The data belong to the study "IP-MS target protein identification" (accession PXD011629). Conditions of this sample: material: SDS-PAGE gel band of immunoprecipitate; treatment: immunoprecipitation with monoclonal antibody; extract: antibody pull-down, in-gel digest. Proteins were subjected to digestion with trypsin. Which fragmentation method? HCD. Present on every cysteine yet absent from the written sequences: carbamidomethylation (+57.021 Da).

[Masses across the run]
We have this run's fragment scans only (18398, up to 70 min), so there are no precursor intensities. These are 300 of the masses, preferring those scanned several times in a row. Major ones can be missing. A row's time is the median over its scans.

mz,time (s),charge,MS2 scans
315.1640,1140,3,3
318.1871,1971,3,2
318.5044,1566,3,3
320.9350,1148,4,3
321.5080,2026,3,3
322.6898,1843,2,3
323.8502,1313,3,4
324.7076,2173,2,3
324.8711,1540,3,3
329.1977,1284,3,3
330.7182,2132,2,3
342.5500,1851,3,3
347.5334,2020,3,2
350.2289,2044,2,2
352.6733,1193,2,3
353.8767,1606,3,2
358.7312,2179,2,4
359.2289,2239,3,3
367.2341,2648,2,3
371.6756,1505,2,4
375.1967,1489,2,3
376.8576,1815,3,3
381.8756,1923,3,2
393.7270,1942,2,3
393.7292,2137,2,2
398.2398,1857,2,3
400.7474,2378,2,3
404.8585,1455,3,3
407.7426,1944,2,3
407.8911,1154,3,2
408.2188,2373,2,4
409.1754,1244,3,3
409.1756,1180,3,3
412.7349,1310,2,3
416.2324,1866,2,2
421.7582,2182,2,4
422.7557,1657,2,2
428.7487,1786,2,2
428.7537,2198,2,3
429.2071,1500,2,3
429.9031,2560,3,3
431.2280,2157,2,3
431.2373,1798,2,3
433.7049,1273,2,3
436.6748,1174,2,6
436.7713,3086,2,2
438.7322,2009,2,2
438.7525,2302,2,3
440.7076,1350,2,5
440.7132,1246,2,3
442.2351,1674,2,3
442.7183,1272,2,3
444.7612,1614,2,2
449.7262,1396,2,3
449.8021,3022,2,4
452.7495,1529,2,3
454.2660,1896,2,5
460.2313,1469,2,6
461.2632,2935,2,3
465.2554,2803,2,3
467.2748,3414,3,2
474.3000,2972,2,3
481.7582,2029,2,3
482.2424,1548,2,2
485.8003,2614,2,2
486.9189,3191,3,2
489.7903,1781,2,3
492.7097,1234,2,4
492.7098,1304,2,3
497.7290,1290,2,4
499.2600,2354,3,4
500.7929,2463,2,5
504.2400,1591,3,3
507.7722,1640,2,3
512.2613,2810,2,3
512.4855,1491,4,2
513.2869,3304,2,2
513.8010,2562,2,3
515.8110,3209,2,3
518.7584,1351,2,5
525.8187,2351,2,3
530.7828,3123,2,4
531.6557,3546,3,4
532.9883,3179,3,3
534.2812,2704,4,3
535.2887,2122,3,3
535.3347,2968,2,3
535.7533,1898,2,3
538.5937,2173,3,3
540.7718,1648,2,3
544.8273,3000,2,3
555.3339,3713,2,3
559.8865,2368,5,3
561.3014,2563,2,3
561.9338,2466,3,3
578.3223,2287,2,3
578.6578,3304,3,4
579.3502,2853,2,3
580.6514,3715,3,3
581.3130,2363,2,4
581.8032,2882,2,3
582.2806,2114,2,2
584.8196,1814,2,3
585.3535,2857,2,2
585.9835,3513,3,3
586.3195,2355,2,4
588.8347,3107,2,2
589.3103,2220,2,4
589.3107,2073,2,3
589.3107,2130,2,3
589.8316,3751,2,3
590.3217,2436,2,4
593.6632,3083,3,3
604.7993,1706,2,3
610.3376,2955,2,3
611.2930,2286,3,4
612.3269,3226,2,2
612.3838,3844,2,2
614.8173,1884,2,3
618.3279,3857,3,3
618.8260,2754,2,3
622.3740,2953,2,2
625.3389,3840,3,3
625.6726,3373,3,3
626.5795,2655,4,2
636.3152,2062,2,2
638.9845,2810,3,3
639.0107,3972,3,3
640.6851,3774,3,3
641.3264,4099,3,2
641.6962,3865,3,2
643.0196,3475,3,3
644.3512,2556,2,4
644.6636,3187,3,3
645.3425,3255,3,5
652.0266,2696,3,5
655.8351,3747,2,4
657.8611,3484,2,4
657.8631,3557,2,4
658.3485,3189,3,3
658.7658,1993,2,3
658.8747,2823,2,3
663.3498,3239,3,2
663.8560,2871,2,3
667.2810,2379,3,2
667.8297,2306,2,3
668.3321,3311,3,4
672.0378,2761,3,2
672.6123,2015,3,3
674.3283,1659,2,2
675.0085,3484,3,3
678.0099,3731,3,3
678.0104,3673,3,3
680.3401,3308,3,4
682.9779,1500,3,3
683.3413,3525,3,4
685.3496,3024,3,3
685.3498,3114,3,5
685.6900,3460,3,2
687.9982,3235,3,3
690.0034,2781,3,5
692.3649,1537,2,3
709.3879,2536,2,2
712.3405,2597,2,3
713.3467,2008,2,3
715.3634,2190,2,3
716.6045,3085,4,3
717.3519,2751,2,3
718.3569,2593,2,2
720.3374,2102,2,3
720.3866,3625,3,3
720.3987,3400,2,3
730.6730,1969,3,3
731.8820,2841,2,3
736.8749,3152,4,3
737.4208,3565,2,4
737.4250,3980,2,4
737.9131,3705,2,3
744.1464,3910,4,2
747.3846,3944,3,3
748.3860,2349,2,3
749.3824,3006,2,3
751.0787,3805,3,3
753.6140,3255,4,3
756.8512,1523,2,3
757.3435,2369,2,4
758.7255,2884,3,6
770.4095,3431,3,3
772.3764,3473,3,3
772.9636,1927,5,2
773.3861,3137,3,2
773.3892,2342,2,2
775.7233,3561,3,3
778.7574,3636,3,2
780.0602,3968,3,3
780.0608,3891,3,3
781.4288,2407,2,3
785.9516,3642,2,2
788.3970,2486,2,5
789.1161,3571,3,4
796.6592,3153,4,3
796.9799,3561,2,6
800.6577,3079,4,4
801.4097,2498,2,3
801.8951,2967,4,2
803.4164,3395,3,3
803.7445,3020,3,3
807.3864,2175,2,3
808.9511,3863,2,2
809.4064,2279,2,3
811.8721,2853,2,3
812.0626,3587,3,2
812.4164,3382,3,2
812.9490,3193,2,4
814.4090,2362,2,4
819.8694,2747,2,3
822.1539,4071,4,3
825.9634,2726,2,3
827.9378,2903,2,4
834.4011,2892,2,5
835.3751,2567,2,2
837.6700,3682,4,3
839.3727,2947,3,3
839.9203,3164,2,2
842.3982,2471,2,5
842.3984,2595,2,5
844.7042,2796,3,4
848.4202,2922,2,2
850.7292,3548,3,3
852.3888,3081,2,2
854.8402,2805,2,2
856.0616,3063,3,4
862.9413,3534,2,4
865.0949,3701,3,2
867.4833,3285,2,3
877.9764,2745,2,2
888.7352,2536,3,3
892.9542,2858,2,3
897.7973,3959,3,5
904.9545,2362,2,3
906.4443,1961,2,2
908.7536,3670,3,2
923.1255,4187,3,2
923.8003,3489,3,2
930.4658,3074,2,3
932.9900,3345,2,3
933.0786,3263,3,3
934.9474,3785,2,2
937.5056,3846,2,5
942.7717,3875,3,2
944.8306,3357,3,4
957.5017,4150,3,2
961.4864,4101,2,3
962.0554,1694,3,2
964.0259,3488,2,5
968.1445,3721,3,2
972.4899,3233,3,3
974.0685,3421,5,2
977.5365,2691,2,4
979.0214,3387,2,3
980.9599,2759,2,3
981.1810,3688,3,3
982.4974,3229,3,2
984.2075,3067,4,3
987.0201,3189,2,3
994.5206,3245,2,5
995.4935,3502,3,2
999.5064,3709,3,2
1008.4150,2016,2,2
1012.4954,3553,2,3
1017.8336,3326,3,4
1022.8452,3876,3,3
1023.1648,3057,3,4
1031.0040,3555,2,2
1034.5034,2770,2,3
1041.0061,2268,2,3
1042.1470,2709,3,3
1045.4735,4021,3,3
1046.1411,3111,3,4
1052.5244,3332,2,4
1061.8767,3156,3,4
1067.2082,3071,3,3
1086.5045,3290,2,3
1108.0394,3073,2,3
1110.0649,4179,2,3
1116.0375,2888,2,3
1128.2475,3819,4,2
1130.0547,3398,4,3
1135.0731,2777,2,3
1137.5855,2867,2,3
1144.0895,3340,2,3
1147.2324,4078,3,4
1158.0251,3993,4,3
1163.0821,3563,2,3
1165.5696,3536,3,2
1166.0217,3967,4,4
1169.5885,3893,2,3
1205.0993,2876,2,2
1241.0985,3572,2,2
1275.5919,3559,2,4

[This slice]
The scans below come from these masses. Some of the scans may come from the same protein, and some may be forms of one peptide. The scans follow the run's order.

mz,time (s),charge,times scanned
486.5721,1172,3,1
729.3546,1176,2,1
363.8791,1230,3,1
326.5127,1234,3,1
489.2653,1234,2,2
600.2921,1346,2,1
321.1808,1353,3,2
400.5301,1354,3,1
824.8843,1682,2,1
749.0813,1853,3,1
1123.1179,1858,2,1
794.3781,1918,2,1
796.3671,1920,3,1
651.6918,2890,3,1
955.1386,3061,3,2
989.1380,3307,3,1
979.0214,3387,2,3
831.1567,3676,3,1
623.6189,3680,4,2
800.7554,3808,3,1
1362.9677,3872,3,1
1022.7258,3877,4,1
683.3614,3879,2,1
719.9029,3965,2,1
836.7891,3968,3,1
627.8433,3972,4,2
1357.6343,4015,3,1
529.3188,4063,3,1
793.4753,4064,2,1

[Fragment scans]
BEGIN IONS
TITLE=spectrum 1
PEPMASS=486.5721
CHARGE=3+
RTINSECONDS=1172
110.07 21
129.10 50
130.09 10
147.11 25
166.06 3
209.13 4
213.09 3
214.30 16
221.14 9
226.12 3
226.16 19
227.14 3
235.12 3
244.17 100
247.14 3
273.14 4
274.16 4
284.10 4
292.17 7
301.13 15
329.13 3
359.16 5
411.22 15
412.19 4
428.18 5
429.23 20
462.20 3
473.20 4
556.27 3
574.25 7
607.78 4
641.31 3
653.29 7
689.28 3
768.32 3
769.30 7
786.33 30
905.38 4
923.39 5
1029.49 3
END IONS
Proposed sequence: KYHPDTNKDDPK
Estimated confidence: highly likely, 90%
Peaks accounted for: immonium H at 110.07 | y1-18 at 129.10 | y1-17 at 130.09 | y1 at 147.11 | internal PD at 213.09 | y2-18 at 226.16 | y2-17 at 227.14 | internal HP at 235.12 | y2 at 244.17 | internal YH-28 at 273.14 | b2-18 at 274.16 | b2 at 292.17 | internal YH at 301.13 | internal KDD at 359.16 | b3-18 at 411.22 | internal PDTN at 428.18 | b3 at 429.23 | internal NKDD at 473.20 | internal PDTNK at 556.27 | b10(2+) at 607.78 | b5 at 641.31 | y9 at 1029.49

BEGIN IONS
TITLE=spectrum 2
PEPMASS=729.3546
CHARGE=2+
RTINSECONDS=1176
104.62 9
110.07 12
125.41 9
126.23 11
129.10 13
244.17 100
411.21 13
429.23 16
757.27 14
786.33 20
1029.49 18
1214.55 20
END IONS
The same neutral mass as scan 1, in a different charge state and at about the same time. Shared peaks include that scan's b3, y2 and y9.
Proposed sequence: KYHPDTNKDDPK
Estimated confidence: about even, 60%
Peaks accounted for: immonium H at 110.07 | y1-18 at 129.10 | y2 at 244.17 | b3-18 at 411.21 | b3 at 429.23 | y9 at 1029.49 | b10 at 1214.55

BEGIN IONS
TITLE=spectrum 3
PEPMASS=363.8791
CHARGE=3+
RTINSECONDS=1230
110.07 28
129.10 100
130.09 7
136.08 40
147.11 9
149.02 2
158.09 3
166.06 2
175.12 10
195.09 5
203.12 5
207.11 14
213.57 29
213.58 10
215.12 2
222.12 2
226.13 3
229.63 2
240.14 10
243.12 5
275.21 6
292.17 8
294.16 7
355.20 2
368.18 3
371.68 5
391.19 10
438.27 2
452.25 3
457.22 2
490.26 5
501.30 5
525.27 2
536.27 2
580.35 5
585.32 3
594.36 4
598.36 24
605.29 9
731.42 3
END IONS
Proposed sequence: KMVHGVYKK
Estimated confidence: almost certain, 99%
Peaks accounted for: immonium H at 110.07 | y1-18 at 129.10 | y1-17 at 130.09 | immonium Y at 136.08 | y1 at 147.11 | b2-17 at 243.12 | y2 at 275.21 | internal VHG at 294.16 | internal MVH at 368.18 | y3 at 438.27 | internal HGVY at 457.22 | b5-17 at 536.27 | y5 at 594.36 | y6 at 731.42

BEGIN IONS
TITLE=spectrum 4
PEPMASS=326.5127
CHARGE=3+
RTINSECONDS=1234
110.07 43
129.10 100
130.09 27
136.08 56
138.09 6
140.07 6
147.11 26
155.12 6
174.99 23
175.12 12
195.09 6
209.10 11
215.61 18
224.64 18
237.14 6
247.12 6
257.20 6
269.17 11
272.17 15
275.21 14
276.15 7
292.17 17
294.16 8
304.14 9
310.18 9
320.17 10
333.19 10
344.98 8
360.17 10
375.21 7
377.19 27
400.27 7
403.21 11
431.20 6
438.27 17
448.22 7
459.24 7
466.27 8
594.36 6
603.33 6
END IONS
Proposed sequence: unidentified

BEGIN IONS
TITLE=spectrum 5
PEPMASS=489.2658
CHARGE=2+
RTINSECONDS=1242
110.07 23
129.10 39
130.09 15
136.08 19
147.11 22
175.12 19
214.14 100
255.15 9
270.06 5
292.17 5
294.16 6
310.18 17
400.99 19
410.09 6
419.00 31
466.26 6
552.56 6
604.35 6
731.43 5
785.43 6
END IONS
Proposed sequence: KM(ox)VHGVYK
Estimated confidence: highly likely, 90%
Peaks accounted for: immonium H at 110.07 | y1-18 at 129.10 | y1-17 at 130.09 | immonium Y at 136.08 | y1 at 147.11 | y2-18 at 292.17 | internal VHG at 294.16 | y2 at 310.18 | y4 at 466.26 | b6-64 at 604.35 | y7-64 at 785.43

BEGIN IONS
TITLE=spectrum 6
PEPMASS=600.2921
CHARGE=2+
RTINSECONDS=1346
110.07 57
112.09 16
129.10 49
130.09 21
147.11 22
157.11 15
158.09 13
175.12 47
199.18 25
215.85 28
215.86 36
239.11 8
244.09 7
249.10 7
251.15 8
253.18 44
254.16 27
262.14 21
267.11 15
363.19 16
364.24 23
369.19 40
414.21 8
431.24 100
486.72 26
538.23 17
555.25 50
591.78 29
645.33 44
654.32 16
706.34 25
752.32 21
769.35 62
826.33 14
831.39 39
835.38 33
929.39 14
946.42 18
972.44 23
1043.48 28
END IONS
Proposed sequence: RPDADVDQQR
Estimated confidence: almost certain, 99%
Peaks accounted for: immonium R-17 at 112.09 | y1-18 at 157.11 | y1-17 at 158.09 | y1 at 175.12 | internal DQ at 244.09 | b2 at 254.16 | b3 at 369.19 | y3-17 at 414.21 | y3 at 431.24 | b5-17 at 538.23 | b5 at 555.25 | precursor-17(2+) at 591.78 | y5 at 645.33 | b6 at 654.32 | b7-17 at 752.32 | b7 at 769.35 | y7 at 831.39 | y8-17 at 929.39 | y8 at 946.42 | y9 at 1043.48

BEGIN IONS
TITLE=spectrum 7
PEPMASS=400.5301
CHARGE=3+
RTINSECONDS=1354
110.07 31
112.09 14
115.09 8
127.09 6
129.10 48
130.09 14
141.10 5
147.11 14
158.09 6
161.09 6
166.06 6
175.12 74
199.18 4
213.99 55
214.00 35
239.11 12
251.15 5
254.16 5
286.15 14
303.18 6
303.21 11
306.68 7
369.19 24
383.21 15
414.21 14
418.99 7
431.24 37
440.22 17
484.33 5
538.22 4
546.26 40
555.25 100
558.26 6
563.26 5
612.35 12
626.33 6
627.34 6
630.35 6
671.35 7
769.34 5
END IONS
Same neutral mass as scan 6, at another charge and at about the same time. Recurring here: that scan's b2, b3, b5, b7, y1 and y3.
Proposed sequence: RPDADVDQQR
Estimated confidence: almost certain, 99%
Peaks accounted for: immonium R-17 at 112.09 | y1-17 at 158.09 | y1 at 175.12 | b2 at 254.16 | y2-17 at 286.15 | y2 at 303.18 | b3 at 369.19 | y3-17 at 414.21 | y3 at 431.24 | b4 at 440.22 | b5-17 at 538.22 | y4 at 546.26 | b5 at 555.25 | b7 at 769.34

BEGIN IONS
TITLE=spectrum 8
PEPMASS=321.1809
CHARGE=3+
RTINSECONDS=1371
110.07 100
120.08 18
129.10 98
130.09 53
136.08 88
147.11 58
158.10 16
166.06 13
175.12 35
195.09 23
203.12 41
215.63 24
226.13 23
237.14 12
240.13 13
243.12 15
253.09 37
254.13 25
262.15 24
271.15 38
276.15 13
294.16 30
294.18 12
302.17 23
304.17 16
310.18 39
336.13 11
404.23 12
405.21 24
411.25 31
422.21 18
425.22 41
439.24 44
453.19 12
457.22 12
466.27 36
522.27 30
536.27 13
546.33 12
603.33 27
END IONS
Relative to scan 5, the neutral mass is about 16.00 Da lighter. Shared peaks include scan 5's y1, y2 and y4.
Proposed sequence: KMVHGVYK
Estimated confidence: almost certain, 99%
Peaks accounted for: immonium H at 110.07 | y1-18 at 129.10 | y1-17 at 130.09 | immonium Y at 136.08 | y1 at 147.11 | b4-17(2+) at 240.13 | b2-17 at 243.12 | internal VHG at 294.16 | y5(2+) at 302.17 | y2 at 310.18 | internal HGVY at 457.22 | y4 at 466.27 | b5-17 at 536.27 | y5 at 603.33

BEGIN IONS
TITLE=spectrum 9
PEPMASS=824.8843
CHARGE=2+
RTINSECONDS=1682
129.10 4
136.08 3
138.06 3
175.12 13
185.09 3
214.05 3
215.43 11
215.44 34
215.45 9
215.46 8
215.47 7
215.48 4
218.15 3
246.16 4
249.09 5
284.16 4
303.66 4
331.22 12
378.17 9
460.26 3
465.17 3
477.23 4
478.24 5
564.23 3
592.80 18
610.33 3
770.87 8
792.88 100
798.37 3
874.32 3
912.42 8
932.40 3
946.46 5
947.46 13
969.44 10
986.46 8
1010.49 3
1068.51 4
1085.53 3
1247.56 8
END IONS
Proposed sequence: TM(ox)TDVVGNPEEERR
Estimated confidence: almost certain, 99%
Peaks accounted for: y1 at 175.12 | b2-64 at 185.09 | b2 at 249.09 | y2 at 331.22 | y3 at 460.26 | b4 at 465.17 | b5 at 564.23 | y10(2+) at 592.80 | precursor-64(2+) at 792.88 | y6-17 at 798.37 | y7-17 at 912.42 | y8-17 at 969.44 | y8 at 986.46 | y9-17 at 1068.51 | y9 at 1085.53

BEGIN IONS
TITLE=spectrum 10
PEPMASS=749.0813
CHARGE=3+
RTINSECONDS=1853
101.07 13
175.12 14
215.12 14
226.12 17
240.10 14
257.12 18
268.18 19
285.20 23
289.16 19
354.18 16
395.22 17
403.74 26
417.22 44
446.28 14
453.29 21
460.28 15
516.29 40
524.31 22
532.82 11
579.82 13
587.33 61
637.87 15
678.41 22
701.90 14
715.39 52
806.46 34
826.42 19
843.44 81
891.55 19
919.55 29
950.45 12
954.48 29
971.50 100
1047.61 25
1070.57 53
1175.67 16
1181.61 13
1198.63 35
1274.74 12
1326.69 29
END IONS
Proposed sequence: KRPAPQQIQQVQQQAVQNR
Estimated confidence: almost certain, 99%
Peaks accounted for: immonium Q at 101.07 | y1 at 175.12 | internal PQ at 226.12 | internal QQ at 257.12 | b2-17 at 268.18 | b2 at 285.20 | y2 at 289.16 | internal PQQ at 354.18 | b7-17(2+) at 395.22 | b7(2+) at 403.74 | y3 at 417.22 | b4 at 453.29 | b8(2+) at 460.28 | y4 at 516.29 | b9(2+) at 524.31 | b10-17(2+) at 579.82 | y5 at 587.33 | b11(2+) at 637.87 | b6 at 678.41 | b12(2+) at 701.90 | y6 at 715.39 | b7 at 806.46 | y7-17 at 826.42 | y7 at 843.44 | a8 at 891.55 | b8 at 919.55 | y8-17 at 954.48 | y8 at 971.50 | b9 at 1047.61 | y9 at 1070.57 | b10 at 1175.67 | y10-17 at 1181.61 | y10 at 1198.63 | b11 at 1274.74 | y11 at 1326.69

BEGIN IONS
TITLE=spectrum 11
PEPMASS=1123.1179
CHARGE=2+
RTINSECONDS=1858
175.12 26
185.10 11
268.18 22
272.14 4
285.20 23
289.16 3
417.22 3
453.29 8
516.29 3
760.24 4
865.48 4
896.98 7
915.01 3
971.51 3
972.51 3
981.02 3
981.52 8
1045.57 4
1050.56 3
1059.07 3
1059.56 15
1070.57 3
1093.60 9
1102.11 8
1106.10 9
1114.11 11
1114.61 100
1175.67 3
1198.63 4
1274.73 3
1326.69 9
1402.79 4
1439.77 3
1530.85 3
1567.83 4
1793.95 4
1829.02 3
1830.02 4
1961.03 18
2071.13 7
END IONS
Same neutral mass as scan 10, at another charge and at about the same time. Recurring here: that scan's y1, y2, y3, y4, y8, y9, y10 and y11.
Proposed sequence: KRPAPQQIQQVQQQAVQNR
Estimated confidence: almost certain, 99%
Peaks accounted for: y1 at 175.12 | b2-17 at 268.18 | y2-17 at 272.14 | b2 at 285.20 | y2 at 289.16 | y3 at 417.22 | b4 at 453.29 | y4 at 516.29 | b15(2+) at 865.48 | y15(2+) at 896.98 | b16(2+) at 915.01 | y8 at 971.51 | y17-17(2+) at 972.51 | y17(2+) at 981.02 | y18-17(2+) at 1050.56 | y18(2+) at 1059.07 | y9 at 1070.57 | precursor-18(2+) at 1114.11 | precursor-17(2+) at 1114.61 | b10 at 1175.67 | y10 at 1198.63 | b11 at 1274.73 | y11 at 1326.69 | b12 at 1402.79 | y12 at 1439.77 | b13 at 1530.85 | y13 at 1567.83 | b16 at 1829.02 | b16 isotope at 1830.02 | y17 at 1961.03 | b18 at 2071.13

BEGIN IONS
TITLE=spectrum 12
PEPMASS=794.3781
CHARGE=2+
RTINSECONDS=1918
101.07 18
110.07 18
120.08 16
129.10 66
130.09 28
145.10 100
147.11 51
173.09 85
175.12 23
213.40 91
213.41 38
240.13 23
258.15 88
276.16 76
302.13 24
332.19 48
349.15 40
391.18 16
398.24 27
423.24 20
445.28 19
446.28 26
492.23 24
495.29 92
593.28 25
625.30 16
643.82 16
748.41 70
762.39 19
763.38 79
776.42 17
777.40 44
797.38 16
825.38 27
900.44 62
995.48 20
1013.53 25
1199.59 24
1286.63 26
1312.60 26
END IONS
Proposed sequence: not identified

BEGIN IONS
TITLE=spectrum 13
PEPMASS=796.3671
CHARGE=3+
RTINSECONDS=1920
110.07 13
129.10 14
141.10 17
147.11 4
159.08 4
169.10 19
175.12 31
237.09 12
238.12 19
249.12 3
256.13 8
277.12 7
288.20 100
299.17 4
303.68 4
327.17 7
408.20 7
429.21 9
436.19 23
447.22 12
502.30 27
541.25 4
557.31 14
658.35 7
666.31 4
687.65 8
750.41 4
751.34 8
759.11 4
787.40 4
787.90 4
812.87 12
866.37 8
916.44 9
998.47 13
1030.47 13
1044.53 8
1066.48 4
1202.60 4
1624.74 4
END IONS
Proposed sequence: unidentified

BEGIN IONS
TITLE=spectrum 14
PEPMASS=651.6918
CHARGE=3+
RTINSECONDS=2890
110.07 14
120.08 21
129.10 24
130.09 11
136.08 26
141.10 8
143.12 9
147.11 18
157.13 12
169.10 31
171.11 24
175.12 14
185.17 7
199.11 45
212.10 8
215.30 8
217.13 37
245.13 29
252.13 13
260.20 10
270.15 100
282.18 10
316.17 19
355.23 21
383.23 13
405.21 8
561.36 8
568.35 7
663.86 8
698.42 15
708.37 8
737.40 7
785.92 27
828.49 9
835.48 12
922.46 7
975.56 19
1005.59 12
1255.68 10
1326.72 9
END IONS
Proposed sequence: TPAIPFASYGLHHTSLLK
Estimated confidence: almost certain, 99%
Peaks accounted for: immonium H at 110.07 | immonium F at 120.08 | y1-18 at 129.10 | y1-17 at 130.09 | immonium Y at 136.08 | internal PA-28 at 141.10 | y1 at 147.11 | internal PA at 169.10 | a2 at 171.11 | b2 at 199.11 | internal PF-28 at 217.13 | internal PF at 245.13 | b3-18 at 252.13 | y2 at 260.20 | b3 at 270.15 | internal PAI at 282.18 | internal PFA at 316.17 | a4 at 355.23 | b4 at 383.23 | y5 at 561.36 | y12(2+) at 663.86 | y6 at 698.42 | y13(2+) at 737.40 | y14(2+) at 785.92 | y7 at 835.48 | y9 at 1005.59 | y11 at 1255.68 | y12 at 1326.72

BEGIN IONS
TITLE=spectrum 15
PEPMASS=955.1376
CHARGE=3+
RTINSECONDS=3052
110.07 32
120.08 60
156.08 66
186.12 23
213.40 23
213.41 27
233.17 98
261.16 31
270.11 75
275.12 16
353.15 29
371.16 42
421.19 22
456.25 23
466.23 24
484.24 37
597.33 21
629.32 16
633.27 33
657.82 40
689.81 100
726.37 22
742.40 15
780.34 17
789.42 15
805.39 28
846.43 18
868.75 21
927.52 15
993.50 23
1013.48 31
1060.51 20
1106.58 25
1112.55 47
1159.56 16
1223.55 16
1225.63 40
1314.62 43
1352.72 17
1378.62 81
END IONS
Proposed sequence: IFPGDTILETGEVIPPM(ox)KEFPDQHH
Estimated confidence: highly likely, 90%
Peaks accounted for: immonium H at 110.07 | immonium F at 120.08 | y1 at 156.08 | a2 at 233.17 | b2 at 261.16 | internal PGD at 270.11 | y2-18 at 275.12 | internal PGDT at 371.16 | y3 at 421.19 | internal PGDTI at 484.24 | internal PGDTIL at 597.33 | y5 at 633.27 | y11-64(2+) at 657.82 | y11(2+) at 689.81 | y6 at 780.34 | y18(2+) at 1060.51 | y11-64 at 1314.62 | y11 at 1378.62

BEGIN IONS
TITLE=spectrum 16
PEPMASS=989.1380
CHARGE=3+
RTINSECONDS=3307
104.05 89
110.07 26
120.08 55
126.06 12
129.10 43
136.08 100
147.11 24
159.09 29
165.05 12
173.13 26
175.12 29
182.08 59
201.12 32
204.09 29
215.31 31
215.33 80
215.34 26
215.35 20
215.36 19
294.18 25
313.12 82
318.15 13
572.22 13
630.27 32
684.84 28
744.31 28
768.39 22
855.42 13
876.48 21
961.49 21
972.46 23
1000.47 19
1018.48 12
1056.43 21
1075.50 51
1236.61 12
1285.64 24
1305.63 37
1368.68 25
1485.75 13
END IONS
Proposed sequence: unidentified

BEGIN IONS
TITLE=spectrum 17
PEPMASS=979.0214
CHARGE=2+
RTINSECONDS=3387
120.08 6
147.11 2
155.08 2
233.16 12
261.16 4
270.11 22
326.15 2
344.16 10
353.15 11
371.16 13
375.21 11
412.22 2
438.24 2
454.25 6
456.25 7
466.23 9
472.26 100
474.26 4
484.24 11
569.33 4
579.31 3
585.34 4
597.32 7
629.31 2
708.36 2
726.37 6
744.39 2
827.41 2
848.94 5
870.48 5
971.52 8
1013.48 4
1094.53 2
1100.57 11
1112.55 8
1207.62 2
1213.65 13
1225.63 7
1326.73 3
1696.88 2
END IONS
Proposed sequence: IFPGDTILETGEVIPPMK
Estimated confidence: almost certain, 99%
Peaks accounted for: immonium F at 120.08 | y1 at 147.11 | internal PG at 155.08 | a2 at 233.16 | b2 at 261.16 | internal PGD at 270.11 | internal PPM at 326.15 | internal PGDT at 371.16 | y3 at 375.21 | y4-18 at 454.25 | y4 at 472.26 | internal PGDTI at 484.24 | y5 at 585.34 | internal PGDTIL at 597.32 | b7 at 744.39 | y16(2+) at 848.94 | y8 at 870.48 | y9 at 971.52 | y10 at 1100.57 | y11 at 1213.65 | y12 at 1326.73 | y16 at 1696.88

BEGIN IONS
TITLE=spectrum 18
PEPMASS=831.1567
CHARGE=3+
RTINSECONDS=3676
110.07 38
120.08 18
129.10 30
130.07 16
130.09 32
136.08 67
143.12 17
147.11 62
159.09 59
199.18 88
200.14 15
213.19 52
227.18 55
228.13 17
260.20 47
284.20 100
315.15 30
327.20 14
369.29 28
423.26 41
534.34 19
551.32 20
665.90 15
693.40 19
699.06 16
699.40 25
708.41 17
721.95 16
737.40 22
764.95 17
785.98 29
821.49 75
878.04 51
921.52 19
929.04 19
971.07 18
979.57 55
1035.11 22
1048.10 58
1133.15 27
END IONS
Proposed sequence: LLGIHTQTRPVIIQALWQYIK
Estimated confidence: almost certain, 99%
Peaks accounted for: immonium H at 110.07 | y1-18 at 129.10 | y1-17 at 130.09 | immonium Y at 136.08 | y1 at 147.11 | immonium W at 159.09 | a2 at 199.18 | b2 at 227.18 | y2 at 260.20 | b3 at 284.20 | internal WQ at 315.15 | y3 at 423.26 | b5 at 534.34 | y4 at 551.32 | b13(2+) at 721.95 | y5 at 737.40 | b14(2+) at 785.98 | b15(2+) at 821.49 | b16(2+) at 878.04 | y7 at 921.52 | y15(2+) at 929.04 | b17(2+) at 971.07 | y16(2+) at 979.57 | b18(2+) at 1035.11 | y17(2+) at 1048.10 | y19(2+) at 1133.15

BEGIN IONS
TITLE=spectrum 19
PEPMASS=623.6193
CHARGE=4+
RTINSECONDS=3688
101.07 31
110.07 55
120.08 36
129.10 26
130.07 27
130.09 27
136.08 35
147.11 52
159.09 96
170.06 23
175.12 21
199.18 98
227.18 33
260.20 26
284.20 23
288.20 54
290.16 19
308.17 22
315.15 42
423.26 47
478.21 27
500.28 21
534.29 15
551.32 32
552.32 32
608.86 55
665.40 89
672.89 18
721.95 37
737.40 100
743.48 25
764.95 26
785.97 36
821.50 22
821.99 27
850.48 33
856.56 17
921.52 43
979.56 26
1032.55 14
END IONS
The same neutral mass as scan 18, in a different charge state and at about the same time. Shared peaks include scan 18's b15(2+), y1, y2, y3, y4, y5, y7 and y16(2+).
Proposed sequence: LLGIHTQTRPVIIQALWQYIK
Estimated confidence: almost certain, 99%
Peaks accounted for: immonium Q at 101.07 | immonium H at 110.07 | y1-18 at 129.10 | y1-17 at 130.09 | immonium Y at 136.08 | y1 at 147.11 | immonium W at 159.09 | a2 at 199.18 | b2 at 227.18 | y2 at 260.20 | b3 at 284.20 | internal GIH at 308.17 | internal WQ at 315.15 | y3 at 423.26 | internal WQY at 478.21 | y4-17 at 534.29 | y4 at 551.32 | b11(2+) at 608.86 | b12(2+) at 665.40 | b13(2+) at 721.95 | y5 at 737.40 | b14(2+) at 785.97 | b15(2+) at 821.50 | b15(2+) isotope at 821.99 | y6 at 850.48 | y7 at 921.52 | y16(2+) at 979.56 | y8-17 at 1032.55

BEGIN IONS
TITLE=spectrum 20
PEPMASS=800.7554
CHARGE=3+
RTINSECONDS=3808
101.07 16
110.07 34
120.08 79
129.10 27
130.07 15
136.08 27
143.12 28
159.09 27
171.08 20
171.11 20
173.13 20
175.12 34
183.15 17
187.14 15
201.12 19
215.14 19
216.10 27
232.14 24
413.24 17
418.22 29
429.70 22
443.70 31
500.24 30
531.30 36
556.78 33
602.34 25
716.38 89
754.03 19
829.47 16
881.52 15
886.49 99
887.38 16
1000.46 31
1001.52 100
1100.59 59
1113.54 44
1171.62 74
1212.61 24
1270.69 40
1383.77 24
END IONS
Proposed sequence: QSSLGM(ox)FHLLVAVDGINALWGR
Estimated confidence: almost certain, 99%
Peaks accounted for: a1 at 101.07 | immonium H at 110.07 | immonium F at 120.08 | internal LG-28 at 143.12 | immonium W at 159.09 | internal LG at 171.11 | internal SL-28 at 173.13 | y1 at 175.12 | internal SL at 201.12 | b2 at 216.10 | y2 at 232.14 | y3 at 418.22 | b8-18(2+) at 443.70 | b9-18(2+) at 500.24 | y4 at 531.30 | b10-18(2+) at 556.78 | y5 at 602.34 | y6 at 716.38 | y7 at 829.47 | y8 at 886.49 | b8-17 at 887.38 | b9-17 at 1000.46 | y9 at 1001.52 | y10 at 1100.59 | b10-17 at 1113.54 | y11 at 1171.62 | b11-17 at 1212.61 | y12 at 1270.69 | y13 at 1383.77

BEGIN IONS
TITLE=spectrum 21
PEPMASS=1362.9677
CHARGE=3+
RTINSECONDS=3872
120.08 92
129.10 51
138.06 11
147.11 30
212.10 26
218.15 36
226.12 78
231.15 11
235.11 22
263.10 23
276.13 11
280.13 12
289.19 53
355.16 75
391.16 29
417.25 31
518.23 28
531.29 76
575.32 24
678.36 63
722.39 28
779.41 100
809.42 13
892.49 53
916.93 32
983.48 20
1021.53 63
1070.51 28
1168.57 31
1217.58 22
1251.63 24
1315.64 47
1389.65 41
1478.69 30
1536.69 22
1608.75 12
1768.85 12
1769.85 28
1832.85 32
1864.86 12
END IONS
Proposed sequence: KIFGEFSSSSFGDFQTVFDQPQEYFM(ox)ELTFNQAAK
Estimated confidence: almost certain, 99%
Peaks accounted for: immonium F at 120.08 | y1-18 at 129.10 | y1 at 147.11 | y2 at 218.15 | internal QP at 226.12 | internal FS at 235.11 | internal DF at 263.10 | internal FQ at 276.13 | y3 at 289.19 | internal PQE at 355.16 | internal DFQ at 391.16 | y4 at 417.25 | internal PQEY at 518.23 | y5 at 531.29 | b5 at 575.32 | y6 at 678.36 | b6 at 722.39 | y7 at 779.41 | b7 at 809.42 | y8 at 892.49 | y15(2+) at 916.93 | b9 at 983.48 | y9 at 1021.53 | b10 at 1070.51 | y10 at 1168.57 | b11 at 1217.58 | y11-64 at 1251.63 | y11 at 1315.64 | b13 at 1389.65 | y12 at 1478.69 | b14 at 1536.69 | y15-64 at 1768.85 | y15 at 1832.85 | b17 at 1864.86

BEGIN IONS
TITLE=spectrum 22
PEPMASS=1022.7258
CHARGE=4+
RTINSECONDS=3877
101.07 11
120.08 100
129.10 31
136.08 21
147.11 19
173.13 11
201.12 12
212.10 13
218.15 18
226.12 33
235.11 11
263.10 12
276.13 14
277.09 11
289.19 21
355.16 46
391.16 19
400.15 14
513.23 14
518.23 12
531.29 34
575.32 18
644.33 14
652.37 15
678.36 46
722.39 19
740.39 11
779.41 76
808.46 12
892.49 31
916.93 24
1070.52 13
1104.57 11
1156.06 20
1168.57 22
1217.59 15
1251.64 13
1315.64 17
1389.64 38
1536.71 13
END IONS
Proposed sequence: KIFGEFSSSSFGDFQTVFDQPQEYFM(ox)ELTFNQAAK at M+1
Estimated confidence: highly likely, 90%
Peaks accounted for: immonium Q at 101.07 | immonium F at 120.08 | y1-18 at 129.10 | immonium Y at 136.08 | y1 at 147.11 | y2-17 at 201.12 | y2 at 218.15 | internal QP at 226.12 | internal FS at 235.11 | internal DF at 263.10 | internal FQ at 276.13 | internal M(ox)E at 277.09 | y3 at 289.19 | internal PQE at 355.16 | internal DFQ at 391.16 | internal PQEY at 518.23 | y5 at 531.29 | b5 at 575.32 | y6 at 678.36 | b6 at 722.39 | y7 at 779.41 | y8 at 892.49 | y15(2+) at 916.93 | b10 at 1070.52 | y10-64 at 1104.57 | y10 at 1168.57 | b11 at 1217.59 | y11-64 at 1251.64 | y11 at 1315.64 | b13 at 1389.64 | b14 at 1536.71

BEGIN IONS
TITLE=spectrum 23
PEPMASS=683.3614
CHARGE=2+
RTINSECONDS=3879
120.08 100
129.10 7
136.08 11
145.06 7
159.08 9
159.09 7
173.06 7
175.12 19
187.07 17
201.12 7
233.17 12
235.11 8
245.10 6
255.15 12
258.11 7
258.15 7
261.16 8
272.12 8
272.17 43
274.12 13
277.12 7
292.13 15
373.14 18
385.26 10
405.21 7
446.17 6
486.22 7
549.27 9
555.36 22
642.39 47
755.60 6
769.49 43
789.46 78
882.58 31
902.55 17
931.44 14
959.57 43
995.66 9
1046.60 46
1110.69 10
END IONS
Proposed sequence: N(deam)GFSGLFSGLIPR
Estimated confidence: almost certain, 98%
Peaks accounted for: immonium F at 120.08 | a2 at 145.06 | b2 at 173.06 | y1 at 175.12 | internal LF-28 at 233.17 | internal FS at 235.11 | y2-17 at 255.15 | internal SGL at 258.15 | internal LF at 261.16 | y2 at 272.17 | a3 at 292.13 | y3 at 385.26 | internal FSGL at 405.21 | b5-18 at 446.17 | y5 at 555.36 | y6 at 642.39 | y7 at 789.46 | y8 at 902.55 | y9 at 959.57 | y10 at 1046.60

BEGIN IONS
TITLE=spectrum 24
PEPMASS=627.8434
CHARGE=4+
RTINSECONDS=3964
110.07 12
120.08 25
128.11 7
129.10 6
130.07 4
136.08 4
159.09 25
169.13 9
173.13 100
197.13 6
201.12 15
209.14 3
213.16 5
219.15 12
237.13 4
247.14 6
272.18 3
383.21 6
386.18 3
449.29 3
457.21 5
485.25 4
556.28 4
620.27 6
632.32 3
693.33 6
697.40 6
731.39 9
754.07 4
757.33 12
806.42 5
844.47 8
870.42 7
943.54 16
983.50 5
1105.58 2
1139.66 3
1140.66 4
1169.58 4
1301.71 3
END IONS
Proposed sequence: SIFVFTHVLVPVWIIHYYM(ox)K
Estimated confidence: highly likely, 90%
Peaks accounted for: immonium H at 110.07 | immonium F at 120.08 | y1-18 at 129.10 | immonium Y at 136.08 | immonium W at 159.09 | internal VP-28 at 169.13 | a2 at 173.13 | internal VP at 197.13 | b2 at 201.12 | internal HV-28 at 209.14 | internal VL at 213.16 | internal FV-28 at 219.15 | internal HV at 237.13 | internal FV at 247.14 | internal PVW at 383.21 | internal FTH at 386.18 | internal HVLV at 449.29 | y3 at 457.21 | internal VFTH at 485.25 | y4-64 at 556.28 | y4 at 620.27 | y5-64 at 693.33 | y5 at 757.33 | y6-64 at 806.42 | y6 at 870.42 | y7 at 983.50 | y8-64 at 1105.58 | y8 at 1169.58 | y10-64 at 1301.71

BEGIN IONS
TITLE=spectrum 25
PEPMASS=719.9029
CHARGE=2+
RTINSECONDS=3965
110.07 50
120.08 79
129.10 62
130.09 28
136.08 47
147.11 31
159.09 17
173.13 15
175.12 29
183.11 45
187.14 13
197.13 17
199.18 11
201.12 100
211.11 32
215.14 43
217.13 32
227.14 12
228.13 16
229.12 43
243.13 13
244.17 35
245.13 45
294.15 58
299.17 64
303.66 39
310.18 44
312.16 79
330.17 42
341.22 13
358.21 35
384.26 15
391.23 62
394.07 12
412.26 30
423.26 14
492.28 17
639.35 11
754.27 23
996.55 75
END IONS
Proposed sequence: EVTLPFLFTPFK
Estimated confidence: almost certain, 99%
Peaks accounted for: immonium F at 120.08 | y1-18 at 129.10 | y1-17 at 130.09 | y1 at 147.11 | internal TL-28 at 187.14 | internal TL-18 at 197.13 | a2 at 201.12 | b2-18 at 211.11 | internal TL at 215.14 | internal PF-28 at 217.13 | b2 at 229.12 | internal PF at 245.13 | b3-18 at 312.16 | b3 at 330.17 | internal LPF at 358.21 | y3 at 391.23 | y4 at 492.28 | y5 at 639.35 | y8 at 996.55

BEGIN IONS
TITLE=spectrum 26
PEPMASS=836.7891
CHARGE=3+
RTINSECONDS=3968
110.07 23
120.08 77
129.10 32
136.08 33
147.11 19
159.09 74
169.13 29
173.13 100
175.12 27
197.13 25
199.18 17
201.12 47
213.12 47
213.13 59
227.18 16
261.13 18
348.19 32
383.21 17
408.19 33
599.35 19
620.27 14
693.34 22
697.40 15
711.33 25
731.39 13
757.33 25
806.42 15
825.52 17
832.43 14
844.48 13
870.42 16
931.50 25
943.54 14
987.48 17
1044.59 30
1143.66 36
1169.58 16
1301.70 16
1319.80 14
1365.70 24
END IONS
Same neutral mass as scan 24, at another charge and at about the same time. Shared peaks include that scan's b2, y4, y5, y6 and y8.
Proposed sequence: SIFVFTHVLVPVWIIHYYM(ox)K
Estimated confidence: almost certain, 98%
Peaks accounted for: immonium H at 110.07 | immonium F at 120.08 | y1-18 at 129.10 | immonium Y at 136.08 | y1 at 147.11 | immonium W at 159.09 | internal VP-28 at 169.13 | a2 at 173.13 | internal VP at 197.13 | internal II-28 at 199.18 | b2 at 201.12 | internal II at 227.18 | b3 at 348.19 | internal PVW at 383.21 | y4 at 620.27 | y5-64 at 693.34 | y5 at 757.33 | y6-64 at 806.42 | b7 at 832.43 | y6 at 870.42 | b8 at 931.50 | b9 at 1044.59 | b10 at 1143.66 | y8 at 1169.58 | y10-64 at 1301.70 | y10 at 1365.70

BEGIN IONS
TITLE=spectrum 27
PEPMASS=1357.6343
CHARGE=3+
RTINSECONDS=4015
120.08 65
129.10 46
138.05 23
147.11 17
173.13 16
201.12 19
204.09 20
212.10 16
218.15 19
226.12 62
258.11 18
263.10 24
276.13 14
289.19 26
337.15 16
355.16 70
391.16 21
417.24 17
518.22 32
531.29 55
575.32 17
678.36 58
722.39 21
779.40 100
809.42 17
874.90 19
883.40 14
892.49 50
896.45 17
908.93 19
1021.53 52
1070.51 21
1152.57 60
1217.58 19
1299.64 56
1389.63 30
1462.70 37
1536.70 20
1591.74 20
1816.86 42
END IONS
Relative to scan 21, the neutral mass is about 16.00 Da lighter. The peaks in common include scan 21's y2, y3, y4, y5, y6, y7, y8 and y9. Moved by the same mass, divided by the ion's charge: scan 21's y10 to 1152.57, y11 to 1299.64, y12 to 1462.70, y15 to 1816.86, y15(2+) to 908.93.
Proposed sequence: KIFGEFSSSSFGDFQTVFDQPQEYFMELTFNQAAK
Estimated confidence: almost certain, 99%
Peaks accounted for: immonium F at 120.08 | y1-18 at 129.10 | y1 at 147.11 | y2-17 at 201.12 | y2 at 218.15 | internal QP at 226.12 | internal QE at 258.11 | internal DF at 263.10 | internal FQ at 276.13 | y3 at 289.19 | internal PQE-18 at 337.15 | internal PQE at 355.16 | internal DFQ at 391.16 | y4 at 417.24 | internal PQEY at 518.22 | y5 at 531.29 | b5 at 575.32 | y6 at 678.36 | b6 at 722.39 | y7 at 779.40 | b7 at 809.42 | b16(2+) at 883.40 | y8 at 892.49 | b8 at 896.45 | y15(2+) at 908.93 | y9 at 1021.53 | b10 at 1070.51 | y10 at 1152.57 | b11 at 1217.58 | y11 at 1299.64 | b13 at 1389.63 | y12 at 1462.70 | b14 at 1536.70 | y13 at 1591.74 | y15 at 1816.86

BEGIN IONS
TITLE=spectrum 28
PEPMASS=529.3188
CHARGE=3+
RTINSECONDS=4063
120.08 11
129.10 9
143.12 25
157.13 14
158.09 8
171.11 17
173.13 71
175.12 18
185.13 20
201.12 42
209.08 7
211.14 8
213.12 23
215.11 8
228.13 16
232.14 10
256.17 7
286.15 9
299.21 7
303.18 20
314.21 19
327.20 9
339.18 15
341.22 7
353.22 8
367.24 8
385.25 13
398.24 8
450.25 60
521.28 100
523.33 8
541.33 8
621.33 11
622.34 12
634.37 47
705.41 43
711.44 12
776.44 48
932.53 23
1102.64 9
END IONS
Proposed sequence: SLIAVGLGVAALAFAGR
Estimated confidence: almost certain, 99%
Peaks accounted for: immonium F at 120.08 | internal AV-28 at 143.12 | internal IA-28 at 157.13 | y1-17 at 158.09 | internal AV at 171.11 | a2 at 173.13 | y1 at 175.12 | internal IA at 185.13 | b2 at 201.12 | y2-17 at 215.11 | internal AVG at 228.13 | y2 at 232.14 | internal AAL at 256.17 | y3-17 at 286.15 | y3 at 303.18 | b3 at 314.21 | internal VGLG at 327.20 | internal IAVG at 341.22 | b4-18 at 367.24 | b4 at 385.25 | y4 at 450.25 | y5 at 521.28 | b6 at 541.33 | y6 at 634.37 | y7 at 705.41 | b8 at 711.44 | y8 at 776.44 | y10 at 932.53 | y12 at 1102.64

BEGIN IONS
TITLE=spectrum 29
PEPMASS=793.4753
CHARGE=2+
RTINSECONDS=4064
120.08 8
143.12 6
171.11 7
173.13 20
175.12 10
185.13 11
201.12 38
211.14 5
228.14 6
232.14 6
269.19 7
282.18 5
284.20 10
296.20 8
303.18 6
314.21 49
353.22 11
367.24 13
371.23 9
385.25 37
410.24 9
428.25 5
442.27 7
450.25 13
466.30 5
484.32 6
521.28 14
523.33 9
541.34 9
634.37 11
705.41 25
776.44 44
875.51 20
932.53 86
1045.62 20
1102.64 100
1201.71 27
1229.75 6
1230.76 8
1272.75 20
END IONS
Same neutral mass as scan 28, in a different charge state and at about the same time. The peaks in common include scan 28's y3, y4, y5, y6, y7, y8, y10 and y12.
Proposed sequence: SLIAVGLGVAALAFAGR
Estimated confidence: almost certain, 99%
Peaks accounted for: immonium F at 120.08 | internal AV-28 at 143.12 | internal AV at 171.11 | a2 at 173.13 | y1 at 175.12 | internal IA at 185.13 | b2 at 201.12 | internal AVG at 228.14 | y2 at 232.14 | internal IAV at 284.20 | b3-18 at 296.20 | y3 at 303.18 | b3 at 314.21 | b4-18 at 367.24 | b4 at 385.25 | y4 at 450.25 | b5-18 at 466.30 | b5 at 484.32 | y5 at 521.28 | b6-18 at 523.33 | b6 at 541.34 | y6 at 634.37 | y7 at 705.41 | y8 at 776.44 | y9 at 875.51 | y10 at 932.53 | y11 at 1045.62 | y12 at 1102.64 | y13 at 1201.71 | y14 at 1272.75

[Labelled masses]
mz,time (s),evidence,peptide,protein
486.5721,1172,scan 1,KYHPDTNKDDPK,DNAJA3
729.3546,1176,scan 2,KYHPDTNKDDPK (uncertain),"DNAJA3, if the peptide is right"
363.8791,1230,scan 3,KMVHGVYKK,NDUFB6
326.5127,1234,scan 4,unassigned,-
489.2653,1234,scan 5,KM(ox)VHGVYK,NDUFB6
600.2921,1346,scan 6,RPDADVDQQR,DNAJC15
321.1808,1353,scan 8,KMVHGVYK,NDUFB6
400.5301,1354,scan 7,RPDADVDQQR,DNAJC15
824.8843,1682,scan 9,TM(ox)TDVVGNPEEERR,SMARCD1
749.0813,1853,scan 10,KRPAPQQIQQVQQQAVQNR,SMARCD1
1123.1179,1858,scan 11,KRPAPQQIQQVQQQAVQNR,SMARCD1
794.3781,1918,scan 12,unassigned,-
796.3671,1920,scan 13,unassigned,-
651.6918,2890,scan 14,TPAIPFASYGLHHTSLLK,SMPD4
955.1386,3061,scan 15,IFPGDTILETGEVIPPM(ox)KEFPDQHH,NDUFB6
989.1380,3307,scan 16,unassigned,-
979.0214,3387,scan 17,IFPGDTILETGEVIPPMK,NDUFB6
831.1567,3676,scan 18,LLGIHTQTRPVIIQALWQYIK,SMARCD1
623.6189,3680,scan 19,LLGIHTQTRPVIIQALWQYIK,SMARCD1
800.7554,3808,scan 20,QSSLGM(ox)FHLLVAVDGINALWGR,DAP3
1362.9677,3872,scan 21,KIFGEFSSSSFGDFQTVFDQPQEYFM(ox)ELTFNQAAK,DNAJA3
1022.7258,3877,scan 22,KIFGEFSSSSFGDFQTVFDQPQEYFM(ox)ELTFNQAAK at M+1,DNAJA3
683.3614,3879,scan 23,N(deam)GFSGLFSGLIPR,SLC25A40
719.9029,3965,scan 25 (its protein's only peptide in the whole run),EVTLPFLFTPFK,PIGN (rests on one peptide)
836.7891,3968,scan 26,SIFVFTHVLVPVWIIHYYM(ox)K,NDUFB6
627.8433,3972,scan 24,SIFVFTHVLVPVWIIHYYM(ox)K,NDUFB6
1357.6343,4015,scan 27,KIFGEFSSSSFGDFQTVFDQPQEYFMELTFNQAAK,DNAJA3
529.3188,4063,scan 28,SLIAVGLGVAALAFAGR,DNAJC15
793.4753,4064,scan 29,SLIAVGLGVAALAFAGR,DNAJC15

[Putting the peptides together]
- Scans 1, 21, 22 and 27: 2 peptides of DnaJ homolog subfamily A member 3, mitochondrial (DNAJA3, Q96EY1, Homo sapiens). These scans cover residues 119-130 and 188-222 of its 480 residues. Scan 2 may belong here too.
- Scans 3, 5, 8, 15, 17, 24 and 26: 5 peptides of NADH dehydrogenase [ubiquinone] 1 beta subcomplex subunit 6 (NDUFB6, O95139, Homo sapiens). These scans cover residues 59-87 and 104-128 of its 128 residues.
- Scans 6, 7, 28 and 29: 2 peptides of DnaJ homolog subfamily C member 15 (DNAJC15, Q9Y5T4, Homo sapiens). These scans cover residues 26-35 and 39-55 of its 150 residues.
- Scans 9, 10, 11, 18 and 19: 3 peptides of SWI/SNF-related matrix-associated actin-dependent regulator of chromatin subfamily D member 1 (SMARCD1, Q96GM5, Homo sapiens). These scans cover residues 101-119, 304-324 and 465-478 of its 515 residues.